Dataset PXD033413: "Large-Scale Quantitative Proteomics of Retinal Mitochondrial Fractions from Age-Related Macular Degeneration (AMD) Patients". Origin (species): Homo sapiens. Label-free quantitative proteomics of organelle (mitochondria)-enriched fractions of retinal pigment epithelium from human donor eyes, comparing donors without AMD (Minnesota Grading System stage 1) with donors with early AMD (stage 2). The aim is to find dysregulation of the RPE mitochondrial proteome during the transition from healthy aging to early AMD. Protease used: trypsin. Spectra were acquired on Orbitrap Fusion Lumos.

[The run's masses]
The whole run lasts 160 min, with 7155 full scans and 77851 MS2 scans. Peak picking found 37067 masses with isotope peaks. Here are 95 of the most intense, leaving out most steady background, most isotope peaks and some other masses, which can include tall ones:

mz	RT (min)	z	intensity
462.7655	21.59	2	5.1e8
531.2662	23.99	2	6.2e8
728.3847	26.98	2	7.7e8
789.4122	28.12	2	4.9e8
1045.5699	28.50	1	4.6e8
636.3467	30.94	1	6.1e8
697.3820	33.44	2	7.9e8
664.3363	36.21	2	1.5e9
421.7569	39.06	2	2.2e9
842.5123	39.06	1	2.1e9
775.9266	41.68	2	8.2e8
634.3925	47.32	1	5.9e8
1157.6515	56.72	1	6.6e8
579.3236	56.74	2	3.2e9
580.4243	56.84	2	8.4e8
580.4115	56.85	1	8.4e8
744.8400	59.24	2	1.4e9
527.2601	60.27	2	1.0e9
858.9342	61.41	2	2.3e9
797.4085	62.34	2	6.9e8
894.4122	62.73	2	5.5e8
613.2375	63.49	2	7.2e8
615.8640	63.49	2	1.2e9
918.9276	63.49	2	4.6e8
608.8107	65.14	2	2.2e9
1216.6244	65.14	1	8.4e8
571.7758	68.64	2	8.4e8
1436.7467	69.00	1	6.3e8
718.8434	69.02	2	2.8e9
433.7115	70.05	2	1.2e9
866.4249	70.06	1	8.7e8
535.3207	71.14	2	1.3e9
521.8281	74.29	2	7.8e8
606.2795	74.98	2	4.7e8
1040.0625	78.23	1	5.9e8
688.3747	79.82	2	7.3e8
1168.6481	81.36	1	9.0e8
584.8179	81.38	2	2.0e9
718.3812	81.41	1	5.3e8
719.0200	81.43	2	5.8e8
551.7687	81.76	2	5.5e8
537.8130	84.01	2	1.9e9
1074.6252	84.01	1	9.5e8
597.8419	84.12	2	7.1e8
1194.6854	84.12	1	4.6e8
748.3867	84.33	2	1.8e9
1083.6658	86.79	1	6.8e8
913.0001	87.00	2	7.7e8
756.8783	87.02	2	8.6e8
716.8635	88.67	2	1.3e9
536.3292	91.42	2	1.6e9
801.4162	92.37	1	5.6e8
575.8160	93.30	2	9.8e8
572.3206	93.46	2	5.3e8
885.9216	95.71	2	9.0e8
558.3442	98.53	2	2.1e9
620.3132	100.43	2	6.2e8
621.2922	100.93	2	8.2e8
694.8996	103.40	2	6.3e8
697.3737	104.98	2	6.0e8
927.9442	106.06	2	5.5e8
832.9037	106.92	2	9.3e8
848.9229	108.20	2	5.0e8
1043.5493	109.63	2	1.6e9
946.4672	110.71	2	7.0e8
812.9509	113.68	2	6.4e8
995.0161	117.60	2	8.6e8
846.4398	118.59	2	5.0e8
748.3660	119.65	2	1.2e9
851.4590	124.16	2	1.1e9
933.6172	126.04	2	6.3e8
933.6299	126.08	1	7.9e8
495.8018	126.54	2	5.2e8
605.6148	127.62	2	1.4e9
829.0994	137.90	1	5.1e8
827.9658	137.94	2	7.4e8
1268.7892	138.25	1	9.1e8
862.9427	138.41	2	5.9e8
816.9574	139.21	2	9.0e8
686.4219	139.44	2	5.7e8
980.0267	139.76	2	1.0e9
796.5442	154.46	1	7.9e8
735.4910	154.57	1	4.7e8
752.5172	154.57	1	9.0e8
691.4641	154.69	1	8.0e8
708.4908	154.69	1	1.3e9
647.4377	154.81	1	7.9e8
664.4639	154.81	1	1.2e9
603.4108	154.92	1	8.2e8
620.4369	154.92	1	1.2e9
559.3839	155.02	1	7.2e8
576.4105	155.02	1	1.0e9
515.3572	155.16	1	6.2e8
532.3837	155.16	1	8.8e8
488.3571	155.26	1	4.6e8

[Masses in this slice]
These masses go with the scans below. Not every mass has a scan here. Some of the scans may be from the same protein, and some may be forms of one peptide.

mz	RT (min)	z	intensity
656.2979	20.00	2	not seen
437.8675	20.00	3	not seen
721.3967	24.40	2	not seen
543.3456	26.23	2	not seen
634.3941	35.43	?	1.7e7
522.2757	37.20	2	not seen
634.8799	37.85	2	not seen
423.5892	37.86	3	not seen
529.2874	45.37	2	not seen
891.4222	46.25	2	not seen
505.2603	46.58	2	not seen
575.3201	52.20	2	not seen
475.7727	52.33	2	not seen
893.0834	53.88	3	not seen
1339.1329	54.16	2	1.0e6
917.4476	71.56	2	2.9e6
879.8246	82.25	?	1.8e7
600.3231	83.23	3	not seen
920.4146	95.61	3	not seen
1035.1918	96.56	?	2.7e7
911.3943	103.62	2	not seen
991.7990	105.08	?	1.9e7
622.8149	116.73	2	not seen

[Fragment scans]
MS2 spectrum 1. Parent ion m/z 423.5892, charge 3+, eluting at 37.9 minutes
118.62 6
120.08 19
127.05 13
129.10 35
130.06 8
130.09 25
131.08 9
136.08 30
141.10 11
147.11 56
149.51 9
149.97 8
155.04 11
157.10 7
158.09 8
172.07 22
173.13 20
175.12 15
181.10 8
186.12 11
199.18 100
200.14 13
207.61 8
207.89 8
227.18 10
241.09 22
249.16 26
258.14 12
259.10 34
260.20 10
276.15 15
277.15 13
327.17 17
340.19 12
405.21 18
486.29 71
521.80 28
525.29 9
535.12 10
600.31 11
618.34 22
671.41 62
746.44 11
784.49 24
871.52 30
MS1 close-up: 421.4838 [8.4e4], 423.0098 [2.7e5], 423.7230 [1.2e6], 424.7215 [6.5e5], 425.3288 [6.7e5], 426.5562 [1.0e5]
Assigned peaks:
129.10: y1-H2O+
130.09: y1-NH3+
147.11: y1+
172.07: GN internal
186.12: GK internal
199.18: a2+
227.18: b2+
241.09: GNS-H2O internal
258.14: y2-H2O+
259.10: GNS internal
276.15: y2+
340.19: PLE internal
486.29: y4+
521.80: y10++
671.41: y6+
784.49: y7+
871.52: y8+
Ranking:
1. LIGNSLGKPLEK | secure, 99%
Protein: Rab3 GTPase-activating protein catalytic subunit (RAB3GAP1, Q15042)

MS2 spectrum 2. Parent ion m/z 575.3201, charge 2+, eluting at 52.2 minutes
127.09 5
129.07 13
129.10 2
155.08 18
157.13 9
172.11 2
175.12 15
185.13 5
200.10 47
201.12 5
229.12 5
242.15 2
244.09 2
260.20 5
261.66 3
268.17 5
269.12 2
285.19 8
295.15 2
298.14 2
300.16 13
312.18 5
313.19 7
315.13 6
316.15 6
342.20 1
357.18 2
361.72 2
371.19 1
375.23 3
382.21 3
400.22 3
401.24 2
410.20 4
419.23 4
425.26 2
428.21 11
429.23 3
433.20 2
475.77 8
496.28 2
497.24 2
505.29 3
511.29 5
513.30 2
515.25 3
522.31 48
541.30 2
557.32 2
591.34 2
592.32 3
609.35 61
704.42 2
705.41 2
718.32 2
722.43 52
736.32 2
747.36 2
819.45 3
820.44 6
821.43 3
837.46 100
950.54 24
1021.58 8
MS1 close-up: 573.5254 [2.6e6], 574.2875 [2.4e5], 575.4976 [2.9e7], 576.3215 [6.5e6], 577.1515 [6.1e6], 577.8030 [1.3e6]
Assigned peaks:
129.07: b2+
157.13: AL-CO internal
172.11: a3+
175.12: y1+
185.13: AL internal
200.10: b3+
201.12: LS internal
229.12: LD internal
285.19: a4+
295.15: y2-NH3+
298.14: DLS-H2O internal
300.16: ALD internal
312.18: y2+
313.19: b4+
316.15: DLS internal
342.20: LDL internal
361.72: y6++
371.19: AALD internal
400.22: a5+
410.20: b5-H2O+
419.23: y7++
425.26: y3+
428.21: b5+
475.77: y8++
505.29: y4-NH3+
511.29: y9++
513.30: a6+
522.31: y4+
541.30: b6+
591.34: y5-H2O+
592.32: y5-NH3+
609.35: y5+
704.42: y6-H2O+
705.41: y6-NH3+
722.43: y6+
819.45: y7-H2O+
820.44: y7-NH3+
837.46: y7+
950.54: y8+
1021.58: y9+
Ranking:
1. GAALDLSPLHR | secure, 99%
Protein: Receptor for retinol uptake STRA6 (STRA6, Q9BX79)

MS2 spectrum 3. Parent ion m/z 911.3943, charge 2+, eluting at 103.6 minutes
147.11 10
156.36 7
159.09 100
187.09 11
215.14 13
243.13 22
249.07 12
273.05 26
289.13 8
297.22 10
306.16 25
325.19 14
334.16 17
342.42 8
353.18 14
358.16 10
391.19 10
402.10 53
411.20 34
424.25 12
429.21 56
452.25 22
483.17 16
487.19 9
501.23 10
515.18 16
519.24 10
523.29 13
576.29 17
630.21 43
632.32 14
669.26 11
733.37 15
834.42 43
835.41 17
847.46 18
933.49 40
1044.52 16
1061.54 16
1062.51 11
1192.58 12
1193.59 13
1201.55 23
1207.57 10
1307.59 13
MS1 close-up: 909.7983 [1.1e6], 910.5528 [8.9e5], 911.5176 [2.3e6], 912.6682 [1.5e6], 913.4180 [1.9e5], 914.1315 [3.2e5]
Assigned peaks:
147.11: y1+
273.05: b2+
358.16: ELD internal
391.19: y3+
402.10: b3+
487.19: a4+
501.23: y4-H2O+
515.18: b4+
519.24: y4+
630.21: b5+
632.32: y5+
733.37: y6+
834.42: y7+
933.49: y8+
1044.52: y9-NH3+
1061.54: y9+
1192.58: y10+
1193.59: y10+ M+1
1307.59: y11+
Ranking:
1. C[Pyro-carbamidomethyl]EELDMQVTTLQDEK | favoured, 75%
2. something unlisted | outside chance, 25%
Protein: Protein Hook homolog 1 (HOOK1, Q9UJC3), if the peptide is right

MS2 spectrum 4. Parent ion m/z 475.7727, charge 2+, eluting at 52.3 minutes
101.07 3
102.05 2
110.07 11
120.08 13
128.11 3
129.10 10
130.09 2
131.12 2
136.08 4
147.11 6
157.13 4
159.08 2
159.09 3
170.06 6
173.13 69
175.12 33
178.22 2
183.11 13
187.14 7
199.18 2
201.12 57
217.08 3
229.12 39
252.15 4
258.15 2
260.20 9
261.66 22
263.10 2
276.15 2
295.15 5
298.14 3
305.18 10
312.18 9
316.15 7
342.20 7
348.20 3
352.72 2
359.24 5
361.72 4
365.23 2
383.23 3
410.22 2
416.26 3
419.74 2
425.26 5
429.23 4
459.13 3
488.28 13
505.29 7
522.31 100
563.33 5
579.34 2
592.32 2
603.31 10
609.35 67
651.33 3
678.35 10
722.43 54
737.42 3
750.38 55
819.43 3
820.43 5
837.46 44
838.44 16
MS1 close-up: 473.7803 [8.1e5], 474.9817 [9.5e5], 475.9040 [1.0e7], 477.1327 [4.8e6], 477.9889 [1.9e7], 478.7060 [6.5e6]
Compared with scan 2, this peptide measures about 199.09 Da lighter. The peaks in common include scan 2's y1+, y2+, y3+, y4+, y5+, y6+, y6++ and y7+. Shifted by that mass: that scan's b5+ to 229.12 (b2+ here), b6+ to 342.20 (b3+ here).
Assigned peaks:
110.07: imm. H
175.12: y1+
201.12: a2+
229.12: b2+
261.66: y4++
295.15: y2-NH3+
298.14: DLS-H2O internal
305.18: y5++
312.18: y2+
316.15: DLS internal
342.20: b3+
348.20: PLH internal
352.72: y6-H2O++
361.72: y6++
410.22: y7-H2O++
425.26: y3+
429.23: b4+
505.29: y4-NH3+
522.31: y4+
592.32: y5-NH3+
609.35: y5+
722.43: y6+
820.43: y7-NH3+
837.46: y7+
Ranking:
1. LDLSPLHR | secure, 99%
Protein: Receptor for retinol uptake STRA6 (STRA6, Q9BX79)

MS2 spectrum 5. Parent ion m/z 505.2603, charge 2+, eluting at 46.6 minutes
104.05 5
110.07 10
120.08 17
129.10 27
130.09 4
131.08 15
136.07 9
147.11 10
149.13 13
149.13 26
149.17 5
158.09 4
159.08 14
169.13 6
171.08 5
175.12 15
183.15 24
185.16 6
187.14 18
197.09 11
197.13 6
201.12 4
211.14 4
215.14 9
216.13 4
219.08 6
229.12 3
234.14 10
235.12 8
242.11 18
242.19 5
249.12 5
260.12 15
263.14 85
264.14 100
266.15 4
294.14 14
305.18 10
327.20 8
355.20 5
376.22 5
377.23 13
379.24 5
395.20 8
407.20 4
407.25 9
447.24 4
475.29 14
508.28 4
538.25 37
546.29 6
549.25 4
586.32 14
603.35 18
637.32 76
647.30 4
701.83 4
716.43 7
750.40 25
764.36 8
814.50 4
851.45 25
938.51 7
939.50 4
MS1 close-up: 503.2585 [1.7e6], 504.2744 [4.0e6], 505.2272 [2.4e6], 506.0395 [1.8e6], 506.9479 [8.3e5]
Assigned peaks:
104.05: imm. M
131.08: a2+
158.09: y1-NH3+
159.08: b2+
175.12: y1+
242.11: b3-H2O+
260.12: b3+
355.20: b4-H2O+
407.20: y3+
538.25: y4+
637.32: y5+
750.40: y6+
851.45: y7+
Ranking:
1. SATIVMMTR | secure, 99%
Protein: Receptor-type tyrosine-protein phosphatase S (PTPRS, Q13332)

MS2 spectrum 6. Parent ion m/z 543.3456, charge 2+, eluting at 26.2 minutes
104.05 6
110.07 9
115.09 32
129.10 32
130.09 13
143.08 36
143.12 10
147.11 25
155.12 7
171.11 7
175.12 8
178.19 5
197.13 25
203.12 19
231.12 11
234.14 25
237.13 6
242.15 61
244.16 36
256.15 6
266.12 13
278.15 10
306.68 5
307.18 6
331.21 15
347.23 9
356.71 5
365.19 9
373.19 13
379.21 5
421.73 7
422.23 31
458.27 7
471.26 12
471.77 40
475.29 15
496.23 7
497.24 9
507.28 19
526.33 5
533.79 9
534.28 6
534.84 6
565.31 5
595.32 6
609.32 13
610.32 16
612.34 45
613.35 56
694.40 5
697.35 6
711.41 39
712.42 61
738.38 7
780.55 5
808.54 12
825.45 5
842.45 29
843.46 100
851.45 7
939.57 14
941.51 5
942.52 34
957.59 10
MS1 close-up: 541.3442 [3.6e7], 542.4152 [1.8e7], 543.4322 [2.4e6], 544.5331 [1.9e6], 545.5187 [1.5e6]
Assigned peaks:
104.05: imm. M
129.10: y1-H2O+
130.09: y1-NH3+
147.11: y1+
278.15: y2+
534.84: parent-NH3++
780.55: a7+
808.54: b7+
939.57: b8+
957.59: y8+
Ranking:
1. KLTRPLVMK | outside chance, 30%
2. something unlisted | favoured, 70%
Protein: Copine-3 (CPNE3, O75131), if the peptide is right

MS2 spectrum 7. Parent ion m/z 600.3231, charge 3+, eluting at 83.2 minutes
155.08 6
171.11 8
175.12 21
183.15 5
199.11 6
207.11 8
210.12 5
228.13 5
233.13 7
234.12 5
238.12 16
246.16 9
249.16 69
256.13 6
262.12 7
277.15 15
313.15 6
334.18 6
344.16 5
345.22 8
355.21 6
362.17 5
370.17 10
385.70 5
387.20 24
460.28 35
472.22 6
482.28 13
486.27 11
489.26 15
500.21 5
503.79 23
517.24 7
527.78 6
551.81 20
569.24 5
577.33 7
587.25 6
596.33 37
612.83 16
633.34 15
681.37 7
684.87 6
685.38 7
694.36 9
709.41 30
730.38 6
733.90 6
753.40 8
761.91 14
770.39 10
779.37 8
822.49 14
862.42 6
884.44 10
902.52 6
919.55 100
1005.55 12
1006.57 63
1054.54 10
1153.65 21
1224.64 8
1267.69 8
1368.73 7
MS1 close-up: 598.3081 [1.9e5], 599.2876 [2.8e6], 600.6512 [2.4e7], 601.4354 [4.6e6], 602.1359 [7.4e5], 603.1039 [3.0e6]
Assigned peaks:
155.08: GP internal
171.11: VA internal
175.12: y1+
199.11: PT internal
228.13: IN internal
234.12: NF-CO internal
238.12: GPT-H2O internal
246.16: y2+
249.16: a2+
256.13: GPT internal
262.12: NF internal
277.15: b2+
313.15: PTN internal
334.18: b3+
345.22: y3+
355.21: y6++
370.17: GPTN internal
460.28: y8++
482.28: y4+
489.26: y13+++
503.79: y9++
577.33: y10++
596.33: y5+
684.87: y12++
685.38: y12++ M+1
709.41: y6+
753.40: y14-NH3++
761.91: y14++
822.49: y7+
902.52: y8-NH3+
919.55: y8+
1006.57: y9+
1153.65: y10+
1267.69: y11+
1368.73: y12+
Ranking:
1. LYGPTNFSPIINHVAR | secure, 99%
Protein: Copine-3 (CPNE3, O75131)

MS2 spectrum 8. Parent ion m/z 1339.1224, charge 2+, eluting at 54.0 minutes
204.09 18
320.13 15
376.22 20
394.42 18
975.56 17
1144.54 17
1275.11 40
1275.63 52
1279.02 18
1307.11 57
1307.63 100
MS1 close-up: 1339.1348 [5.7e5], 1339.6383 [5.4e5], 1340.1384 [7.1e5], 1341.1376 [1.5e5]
Assigned peaks:
320.13: b3+
376.22: y3+
1307.63: y11+
Ranking:
1. TM[Oxidation]AAPQDSLRPGEEDEGM[Oxidation]QLLQTK | uncertain, 60%
2. something unlisted | uncertain, 40%
Protein: Receptor for retinol uptake STRA6 (STRA6, Q9BX79), if the peptide is right

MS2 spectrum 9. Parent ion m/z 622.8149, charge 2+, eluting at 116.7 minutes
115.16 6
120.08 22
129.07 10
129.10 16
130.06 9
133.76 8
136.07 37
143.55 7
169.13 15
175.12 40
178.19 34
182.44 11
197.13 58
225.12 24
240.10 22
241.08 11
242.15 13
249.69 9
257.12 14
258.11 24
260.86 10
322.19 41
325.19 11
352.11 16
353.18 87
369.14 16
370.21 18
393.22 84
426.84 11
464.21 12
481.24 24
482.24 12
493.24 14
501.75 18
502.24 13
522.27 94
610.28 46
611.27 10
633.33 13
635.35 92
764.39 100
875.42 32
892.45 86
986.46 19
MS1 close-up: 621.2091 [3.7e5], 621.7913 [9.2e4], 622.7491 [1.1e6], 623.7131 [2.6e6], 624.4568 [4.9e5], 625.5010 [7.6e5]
Assigned peaks:
120.08: imm. F
175.12: y1+
197.13: a2+
225.12: b2+
240.10: QE-H2O internal
242.15: LQ internal
257.12: QQ internal
258.11: QE internal
322.19: y2+
325.19: a3+
353.18: b3+
370.21: LQQ internal
393.22: y3+
464.21: b4-NH3+
481.24: b4+
501.75: y8-H2O++
502.24: y8-NH3++
522.27: y4+
610.28: b5+
635.35: y5+
764.39: y6+
875.42: y7-NH3+
892.45: y7+
Ranking:
1. [Gln->pyro-Glu]-QLQQELEAFR | secure, 99%
Protein: Tyrosine-protein phosphatase non-receptor type 23 (PTPN23, Q9H3S7)

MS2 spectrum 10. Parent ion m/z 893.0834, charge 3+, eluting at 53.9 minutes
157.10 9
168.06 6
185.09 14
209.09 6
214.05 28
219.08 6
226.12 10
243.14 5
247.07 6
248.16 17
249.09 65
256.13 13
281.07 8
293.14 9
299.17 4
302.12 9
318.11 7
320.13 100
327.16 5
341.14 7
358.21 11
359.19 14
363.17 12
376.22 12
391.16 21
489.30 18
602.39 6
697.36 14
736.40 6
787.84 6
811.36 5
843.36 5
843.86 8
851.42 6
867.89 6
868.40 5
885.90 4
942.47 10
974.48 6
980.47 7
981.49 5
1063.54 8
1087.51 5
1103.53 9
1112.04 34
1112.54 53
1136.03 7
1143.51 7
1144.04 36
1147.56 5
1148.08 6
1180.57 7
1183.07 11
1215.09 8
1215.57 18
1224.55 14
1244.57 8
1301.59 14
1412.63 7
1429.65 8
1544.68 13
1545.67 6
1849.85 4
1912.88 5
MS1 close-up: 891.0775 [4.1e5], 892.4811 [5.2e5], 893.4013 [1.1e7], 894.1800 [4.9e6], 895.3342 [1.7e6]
Assigned peaks:
185.09: b2-CH4SO+
219.08: M[Oxidation]A internal
226.12: PQ internal
248.16: y2+
249.09: b2+
256.13: b3-CH4SO+
302.12: b3-H2O+
320.13: b3+
327.16: b4-CH4SO+
341.14: PQD internal
358.21: y3-H2O+
359.19: y3-NH3+
363.17: a4+
376.22: y3+
391.16: b4+
489.30: y4+
602.39: y5+
697.36: PQDSLR internal
1063.54: y9+
1087.51: b10+
1112.04: y20-CH4SO++
1112.54: y20-CH4SO++ M+1
1144.04: y20++
1183.07: y22-CH4SO++
1215.09: y22++
1224.55: b12-NH3+
Ranking:
1. TM[Oxidation]AAPQDSLRPGEEDEGM[Oxidation]QLLQTK | probable, 90%
Protein: Receptor for retinol uptake STRA6 (STRA6, Q9BX79)
Probable second peptide in the scan: NKDQGTYEDYVEGLR (2+), giving b2+ 243.14, y6+ 736.40, y7+ 851.42, y8+ 980.47, y10+ 1244.57, y11+ 1301.59, y12+ 1429.65, y13+ 1544.68

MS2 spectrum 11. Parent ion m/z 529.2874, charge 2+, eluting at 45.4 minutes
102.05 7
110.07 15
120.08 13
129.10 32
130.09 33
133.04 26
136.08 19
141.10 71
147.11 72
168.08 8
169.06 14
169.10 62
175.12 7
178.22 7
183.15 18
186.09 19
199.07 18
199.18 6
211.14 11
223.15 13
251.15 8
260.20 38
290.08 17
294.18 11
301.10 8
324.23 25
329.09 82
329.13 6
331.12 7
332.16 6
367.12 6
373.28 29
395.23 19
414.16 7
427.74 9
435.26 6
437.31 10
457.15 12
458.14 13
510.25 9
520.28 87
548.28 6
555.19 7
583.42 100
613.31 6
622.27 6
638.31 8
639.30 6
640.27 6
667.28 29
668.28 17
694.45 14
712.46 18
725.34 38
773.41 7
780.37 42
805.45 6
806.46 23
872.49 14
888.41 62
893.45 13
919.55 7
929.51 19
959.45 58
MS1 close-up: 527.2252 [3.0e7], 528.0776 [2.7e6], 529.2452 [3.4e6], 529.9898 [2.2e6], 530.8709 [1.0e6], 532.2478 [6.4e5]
Assigned peaks:
102.05: imm. E
129.10: y1-H2O+
130.09: y1-NH3+
133.04: imm. C(cam)
147.11: y1+
168.08: b2-H2O+
169.06: b2-NH3+
183.15: PI-CO internal
186.09: b2+
211.14: PI internal
260.20: y2+
290.08: C[Carbamidomethyl]E internal
324.23: PIL internal
329.09: b3-NH3+
373.28: y3+
427.74: y7-H2O++
437.31: PILI internal
457.15: b4-H2O+
458.14: b4-NH3+
520.28: parent-H2O++
555.19: b5-NH3+
583.42: y5+
667.28: b6-H2O+
668.28: b6-NH3+
694.45: y6-H2O+
712.46: y6+
780.37: b7-H2O+
872.49: y7+
893.45: b8-H2O+
929.51: y8+
Ranking:
1. QGC[Carbamidomethyl]EPILIK | secure, 99%
Protein: Secreted frizzled-related protein 3 (FRZB, Q92765)

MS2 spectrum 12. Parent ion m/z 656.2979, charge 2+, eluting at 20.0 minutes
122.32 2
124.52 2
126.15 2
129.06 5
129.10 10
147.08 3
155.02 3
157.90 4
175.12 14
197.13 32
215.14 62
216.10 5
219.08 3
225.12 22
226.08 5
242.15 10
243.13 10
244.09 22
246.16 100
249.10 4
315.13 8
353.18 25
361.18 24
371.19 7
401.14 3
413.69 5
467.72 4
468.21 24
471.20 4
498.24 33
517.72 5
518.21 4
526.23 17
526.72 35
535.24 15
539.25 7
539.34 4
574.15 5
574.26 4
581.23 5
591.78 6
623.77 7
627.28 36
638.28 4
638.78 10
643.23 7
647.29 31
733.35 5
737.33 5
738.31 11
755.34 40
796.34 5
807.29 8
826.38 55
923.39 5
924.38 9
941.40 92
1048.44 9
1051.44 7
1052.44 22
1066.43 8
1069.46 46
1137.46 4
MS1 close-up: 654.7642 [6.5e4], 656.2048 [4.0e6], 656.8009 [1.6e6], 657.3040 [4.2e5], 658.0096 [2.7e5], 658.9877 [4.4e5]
Assigned peaks:
175.12: y1+
215.14: a2+
216.10: QD-CO internal
225.12: b2-H2O+
242.15: LQ internal
243.13: b2+
244.09: QD internal
246.16: y2+
315.13: QDA internal
353.18: b3-H2O+
361.18: y3+
371.19: b3+
413.69: y7++
468.21: b4-H2O+
471.20: y8++
498.24: y4+
526.23: y9-H2O++
526.72: y9-NH3++
535.24: y9++
539.25: b5-H2O+
627.28: y5+
647.29: parent-H2O++
737.33: y6-H2O+
738.31: y6-NH3+
755.34: y6+
826.38: y7+
923.39: y8-H2O+
924.38: y8-NH3+
941.40: y8+
1048.44: b9-H2O+
1052.44: y9-NH3+
1069.46: y9+
Ranking:
1. ELQDAQEHDAR | secure, 99%
Protein: Tyrosine-protein phosphatase non-receptor type 23 (PTPN23, Q9H3S7)

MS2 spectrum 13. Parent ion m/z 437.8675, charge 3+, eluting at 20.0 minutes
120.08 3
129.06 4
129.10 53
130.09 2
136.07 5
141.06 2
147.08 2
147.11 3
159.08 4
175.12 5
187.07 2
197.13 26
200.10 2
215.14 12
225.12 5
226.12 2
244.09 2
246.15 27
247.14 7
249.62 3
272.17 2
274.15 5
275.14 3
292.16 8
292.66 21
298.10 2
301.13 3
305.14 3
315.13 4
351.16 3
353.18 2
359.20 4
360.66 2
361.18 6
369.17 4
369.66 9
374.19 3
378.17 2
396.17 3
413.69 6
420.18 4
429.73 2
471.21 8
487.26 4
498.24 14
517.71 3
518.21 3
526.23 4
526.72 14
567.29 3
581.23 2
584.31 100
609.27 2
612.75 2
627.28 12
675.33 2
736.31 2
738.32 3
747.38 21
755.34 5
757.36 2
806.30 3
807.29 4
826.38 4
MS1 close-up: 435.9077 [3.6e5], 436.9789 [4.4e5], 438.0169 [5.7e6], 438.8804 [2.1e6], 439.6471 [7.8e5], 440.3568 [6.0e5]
The same neutral mass as scan 12, at another charge and at about the same time. The peaks in common include scan 12's y2+, y3+, y4+, y5+, y6+, y7+, y7++ and y8++.
Assigned peaks:
175.12: y1+
215.14: a2+
225.12: b2-H2O+
246.15: y2+
249.62: y4++
305.14: y5-H2O++
315.13: QDA internal
353.18: b3-H2O+
361.18: y3+
369.17: y6-H2O++
369.66: y6-NH3++
378.17: y6++
413.69: y7++
471.21: y8++
498.24: y4+
526.23: y9-H2O++
526.72: y9-NH3++
609.27: y5-H2O+
627.28: y5+
738.32: y6-NH3+
755.34: y6+
826.38: y7+
Ranking:
1. ELQDAQEHDAR | secure, 99%
Protein: Tyrosine-protein phosphatase non-receptor type 23 (PTPN23, Q9H3S7)
Probable second peptide in the scan: KYPQSPR (2+), giving y2+ 272.17, b2+ 292.16, y3+ 359.20, y4+ 487.26, y5+ 584.31, y6+ 747.38

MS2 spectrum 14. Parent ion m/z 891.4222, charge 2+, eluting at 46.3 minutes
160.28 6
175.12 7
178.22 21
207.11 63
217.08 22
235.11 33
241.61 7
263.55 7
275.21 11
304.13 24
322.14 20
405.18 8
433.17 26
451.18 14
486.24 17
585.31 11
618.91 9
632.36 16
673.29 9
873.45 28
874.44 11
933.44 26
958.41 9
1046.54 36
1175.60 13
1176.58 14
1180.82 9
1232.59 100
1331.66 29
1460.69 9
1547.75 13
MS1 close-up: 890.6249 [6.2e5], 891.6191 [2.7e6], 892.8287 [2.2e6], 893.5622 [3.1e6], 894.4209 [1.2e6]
Assigned peaks:
207.11: a2+
217.08: SE internal
235.11: b2+
275.21: y2+
304.13: b3-H2O+
322.14: b3+
433.17: b4-H2O+
451.18: b4+
632.36: y5+
933.44: y8+
1046.54: y9+
1175.60: y10+
1232.59: y11+
1331.66: y12+
1460.69: y13+
1547.75: y14+
Ranking:
1. SFSEVGEIDADEEVKK | secure, 99%
Protein: Clusterin-like protein 1 (CLUL1, Q15846)

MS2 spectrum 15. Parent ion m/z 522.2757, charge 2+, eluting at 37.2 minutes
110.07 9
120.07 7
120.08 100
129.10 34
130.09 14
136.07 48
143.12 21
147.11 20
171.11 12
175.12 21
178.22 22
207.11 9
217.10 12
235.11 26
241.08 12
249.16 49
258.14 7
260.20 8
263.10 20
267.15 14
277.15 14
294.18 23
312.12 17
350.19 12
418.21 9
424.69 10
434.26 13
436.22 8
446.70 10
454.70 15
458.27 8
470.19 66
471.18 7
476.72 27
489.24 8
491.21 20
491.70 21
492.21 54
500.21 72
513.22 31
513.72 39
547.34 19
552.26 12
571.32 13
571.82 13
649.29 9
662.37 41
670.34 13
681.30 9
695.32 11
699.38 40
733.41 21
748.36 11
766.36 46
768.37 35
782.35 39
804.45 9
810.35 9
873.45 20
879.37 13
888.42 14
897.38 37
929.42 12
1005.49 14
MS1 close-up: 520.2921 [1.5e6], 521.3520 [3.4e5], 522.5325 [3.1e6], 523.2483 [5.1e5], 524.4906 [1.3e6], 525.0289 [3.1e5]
Assigned peaks:
143.12: a2+
171.11: b2+
175.12: y1+
258.14: b3+
350.19: y7++
418.21: y4+
489.24: y5+
699.38: y7+
873.45: y9+
Ranking:
1. GLSSPLAGEGR | probable, 90%
Protein: Solute carrier family 45 member 4 (SLC45A4, Q5BKX6)

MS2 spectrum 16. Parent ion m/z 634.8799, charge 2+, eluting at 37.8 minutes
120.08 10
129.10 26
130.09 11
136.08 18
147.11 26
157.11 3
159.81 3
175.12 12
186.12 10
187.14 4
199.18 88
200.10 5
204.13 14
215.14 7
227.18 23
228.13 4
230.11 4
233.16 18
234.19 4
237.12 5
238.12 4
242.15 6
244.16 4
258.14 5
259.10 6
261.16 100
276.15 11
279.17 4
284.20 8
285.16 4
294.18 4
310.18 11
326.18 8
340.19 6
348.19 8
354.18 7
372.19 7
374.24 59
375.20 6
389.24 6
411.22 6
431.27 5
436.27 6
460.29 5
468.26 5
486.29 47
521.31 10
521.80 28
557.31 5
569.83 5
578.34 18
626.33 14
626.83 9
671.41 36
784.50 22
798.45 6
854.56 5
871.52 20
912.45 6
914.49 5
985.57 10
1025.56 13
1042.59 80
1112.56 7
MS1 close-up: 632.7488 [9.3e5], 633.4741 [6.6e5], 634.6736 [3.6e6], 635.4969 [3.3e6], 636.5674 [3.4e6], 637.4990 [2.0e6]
Same neutral mass as scan 1, in a different charge state and at about the same time. Shared peaks include scan 1's b2+, y1+, y2+, y4+, y6+, y7+, y8+ and y10++.
Assigned peaks:
129.10: y1-H2O+
130.09: y1-NH3+
147.11: y1+
186.12: GK internal
199.18: a2+
227.18: b2+
258.14: y2-H2O+
259.10: GNS internal
276.15: y2+
284.20: b3+
285.16: IGN internal
340.19: PLE internal
372.19: IGNS internal
389.24: y3+
486.29: y4+
521.80: y10++
569.83: y11-NH3++
578.34: y11++
671.41: y6+
784.50: y7+
871.52: y8+
985.57: y9+
1025.56: y10-NH3+
1042.59: y10+
Ranking:
1. LIGNSLGKPLEK | secure, 99%
Protein: Rab3 GTPase-activating protein catalytic subunit (RAB3GAP1, Q15042)

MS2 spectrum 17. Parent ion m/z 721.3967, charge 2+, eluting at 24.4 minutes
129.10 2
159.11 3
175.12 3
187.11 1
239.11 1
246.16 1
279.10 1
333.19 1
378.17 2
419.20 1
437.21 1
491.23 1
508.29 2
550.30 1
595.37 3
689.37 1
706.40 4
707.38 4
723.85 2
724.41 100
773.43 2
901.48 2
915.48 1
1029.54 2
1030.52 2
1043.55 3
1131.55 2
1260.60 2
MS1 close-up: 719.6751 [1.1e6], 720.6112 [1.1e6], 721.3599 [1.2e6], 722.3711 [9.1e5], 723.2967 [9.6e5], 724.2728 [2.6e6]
Assigned peaks: no ion series assigned
Ranking: unknown

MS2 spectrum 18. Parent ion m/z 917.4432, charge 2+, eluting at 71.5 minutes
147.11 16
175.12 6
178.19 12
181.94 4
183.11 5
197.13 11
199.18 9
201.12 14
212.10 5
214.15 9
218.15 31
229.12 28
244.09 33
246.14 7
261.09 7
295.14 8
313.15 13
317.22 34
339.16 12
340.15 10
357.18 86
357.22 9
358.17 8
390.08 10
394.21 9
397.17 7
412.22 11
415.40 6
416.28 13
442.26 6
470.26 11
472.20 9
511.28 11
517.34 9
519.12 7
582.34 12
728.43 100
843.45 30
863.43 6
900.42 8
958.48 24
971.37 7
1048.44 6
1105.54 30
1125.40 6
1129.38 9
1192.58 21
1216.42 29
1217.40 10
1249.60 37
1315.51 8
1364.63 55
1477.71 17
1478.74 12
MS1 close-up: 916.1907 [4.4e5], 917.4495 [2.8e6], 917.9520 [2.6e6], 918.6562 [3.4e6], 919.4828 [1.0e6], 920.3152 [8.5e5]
Assigned peaks:
147.11: y1+
201.12: a2+
212.10: PN internal
218.15: y2+
229.12: b2+
244.09: DQ internal
295.14: PNT-H2O internal
313.15: PNT internal
317.22: y3+
339.16: b3-H2O+
340.15: b3-NH3+
357.18: b3+
412.22: PNTV internal
416.28: y4+
442.26: a4+
470.26: b4+
472.20: DQLD internal
511.28: PNTVV internal
517.34: y5+
728.43: y7+
843.45: y8+
958.48: y9+
1105.54: y10+
1192.58: y11+
1249.60: y12+
1364.63: y13+
1477.71: y14+
Ranking:
1. LDQLDGSFDDPNTVVAK | secure, 99%
Protein: Protein Hook homolog 1 (HOOK1, Q9UJC3)

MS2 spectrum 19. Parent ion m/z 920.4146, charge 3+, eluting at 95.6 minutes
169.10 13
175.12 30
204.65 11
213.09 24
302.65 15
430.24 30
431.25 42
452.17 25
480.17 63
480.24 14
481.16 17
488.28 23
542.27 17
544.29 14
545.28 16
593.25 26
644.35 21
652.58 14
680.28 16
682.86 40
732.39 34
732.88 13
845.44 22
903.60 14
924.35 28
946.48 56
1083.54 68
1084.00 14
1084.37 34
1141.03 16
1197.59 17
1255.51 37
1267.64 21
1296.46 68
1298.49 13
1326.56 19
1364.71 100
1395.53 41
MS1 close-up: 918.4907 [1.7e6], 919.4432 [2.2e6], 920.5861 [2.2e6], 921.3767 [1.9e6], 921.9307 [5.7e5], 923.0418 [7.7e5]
Assigned peaks:
169.10: PA internal
175.12: y1+
213.09: PD internal
452.17: a4+
480.17: b4+
480.24: PDVPA internal
488.28: y4+
542.27: y9++
593.25: b5+
680.28: b6+
682.86: y12++
732.39: y13++
845.44: y7+
924.35: b8+
946.48: y8+
1083.54: y9+
1084.00: y19++
1084.37: b9+
1296.46: b11+
1364.71: y12+
1395.53: b12+
Ranking:
1. C[Carbamidomethyl]Q[Ammonia-loss]AHLSEDC[Carbamidomethyl]PDVPALHTELDEAIR | favoured, 70%
2. something unlisted | outside chance, 30%
Protein: Clusterin-like protein 1 (CLUL1, Q15846), if the peptide is right

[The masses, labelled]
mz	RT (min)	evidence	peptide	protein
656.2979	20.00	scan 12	ELQDAQEHDAR	PTPN23
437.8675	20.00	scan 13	ELQDAQEHDAR	PTPN23
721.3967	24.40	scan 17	no label	-
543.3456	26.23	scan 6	KLTRPLVMK (only a guess)	CPNE3, if the peptide is right
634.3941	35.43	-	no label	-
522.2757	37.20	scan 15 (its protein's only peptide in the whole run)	GLSSPLAGEGR	SLC45A4 (rests on one peptide)
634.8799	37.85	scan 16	LIGNSLGKPLEK	RAB3GAP1
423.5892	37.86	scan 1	LIGNSLGKPLEK	RAB3GAP1
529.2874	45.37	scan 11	QGC[Carbamidomethyl]EPILIK	FRZB
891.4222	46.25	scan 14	SFSEVGEIDADEEVKK	CLUL1
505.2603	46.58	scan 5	SATIVMMTR	PTPRS
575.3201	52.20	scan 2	GAALDLSPLHR	STRA6
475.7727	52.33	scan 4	LDLSPLHR	STRA6
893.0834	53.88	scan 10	TM[Oxidation]AAPQDSLRPGEEDEGM[Oxidation]QLLQTK	STRA6
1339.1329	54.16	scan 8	TM[Oxidation]AAPQDSLRPGEEDEGM[Oxidation]QLLQTK (uncertain)	STRA6, if the peptide is right
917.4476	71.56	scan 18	LDQLDGSFDDPNTVVAK	HOOK1
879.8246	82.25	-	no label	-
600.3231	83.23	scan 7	LYGPTNFSPIINHVAR	CPNE3
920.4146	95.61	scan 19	C[Carbamidomethyl]Q[Ammonia-loss]AHLSEDC[Carbamidomethyl]PDVPALHTELDEAIR (uncertain)	CLUL1, if the peptide is right
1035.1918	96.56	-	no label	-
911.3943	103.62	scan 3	C[Pyro-carbamidomethyl]EELDMQVTTLQDEK (uncertain)	HOOK1, if the peptide is right
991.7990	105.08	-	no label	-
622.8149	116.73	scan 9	[Gln->pyro-Glu]-QLQQELEAFR	PTPN23

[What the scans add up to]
- Scans 2, 4 and 10: 3 peptides of Receptor for retinol uptake STRA6 (STRA6, Q9BX79). These scans cover residues 398-408 and 598-621 of its 667 residues. Scan 8 may belong here too.
- Scans 9, 12 and 13: 2 peptides of Tyrosine-protein phosphatase non-receptor type 23 (PTPN23, Q9H3S7). These scans cover residues 1173-1182 and 1197-1207 of its 1636 residues.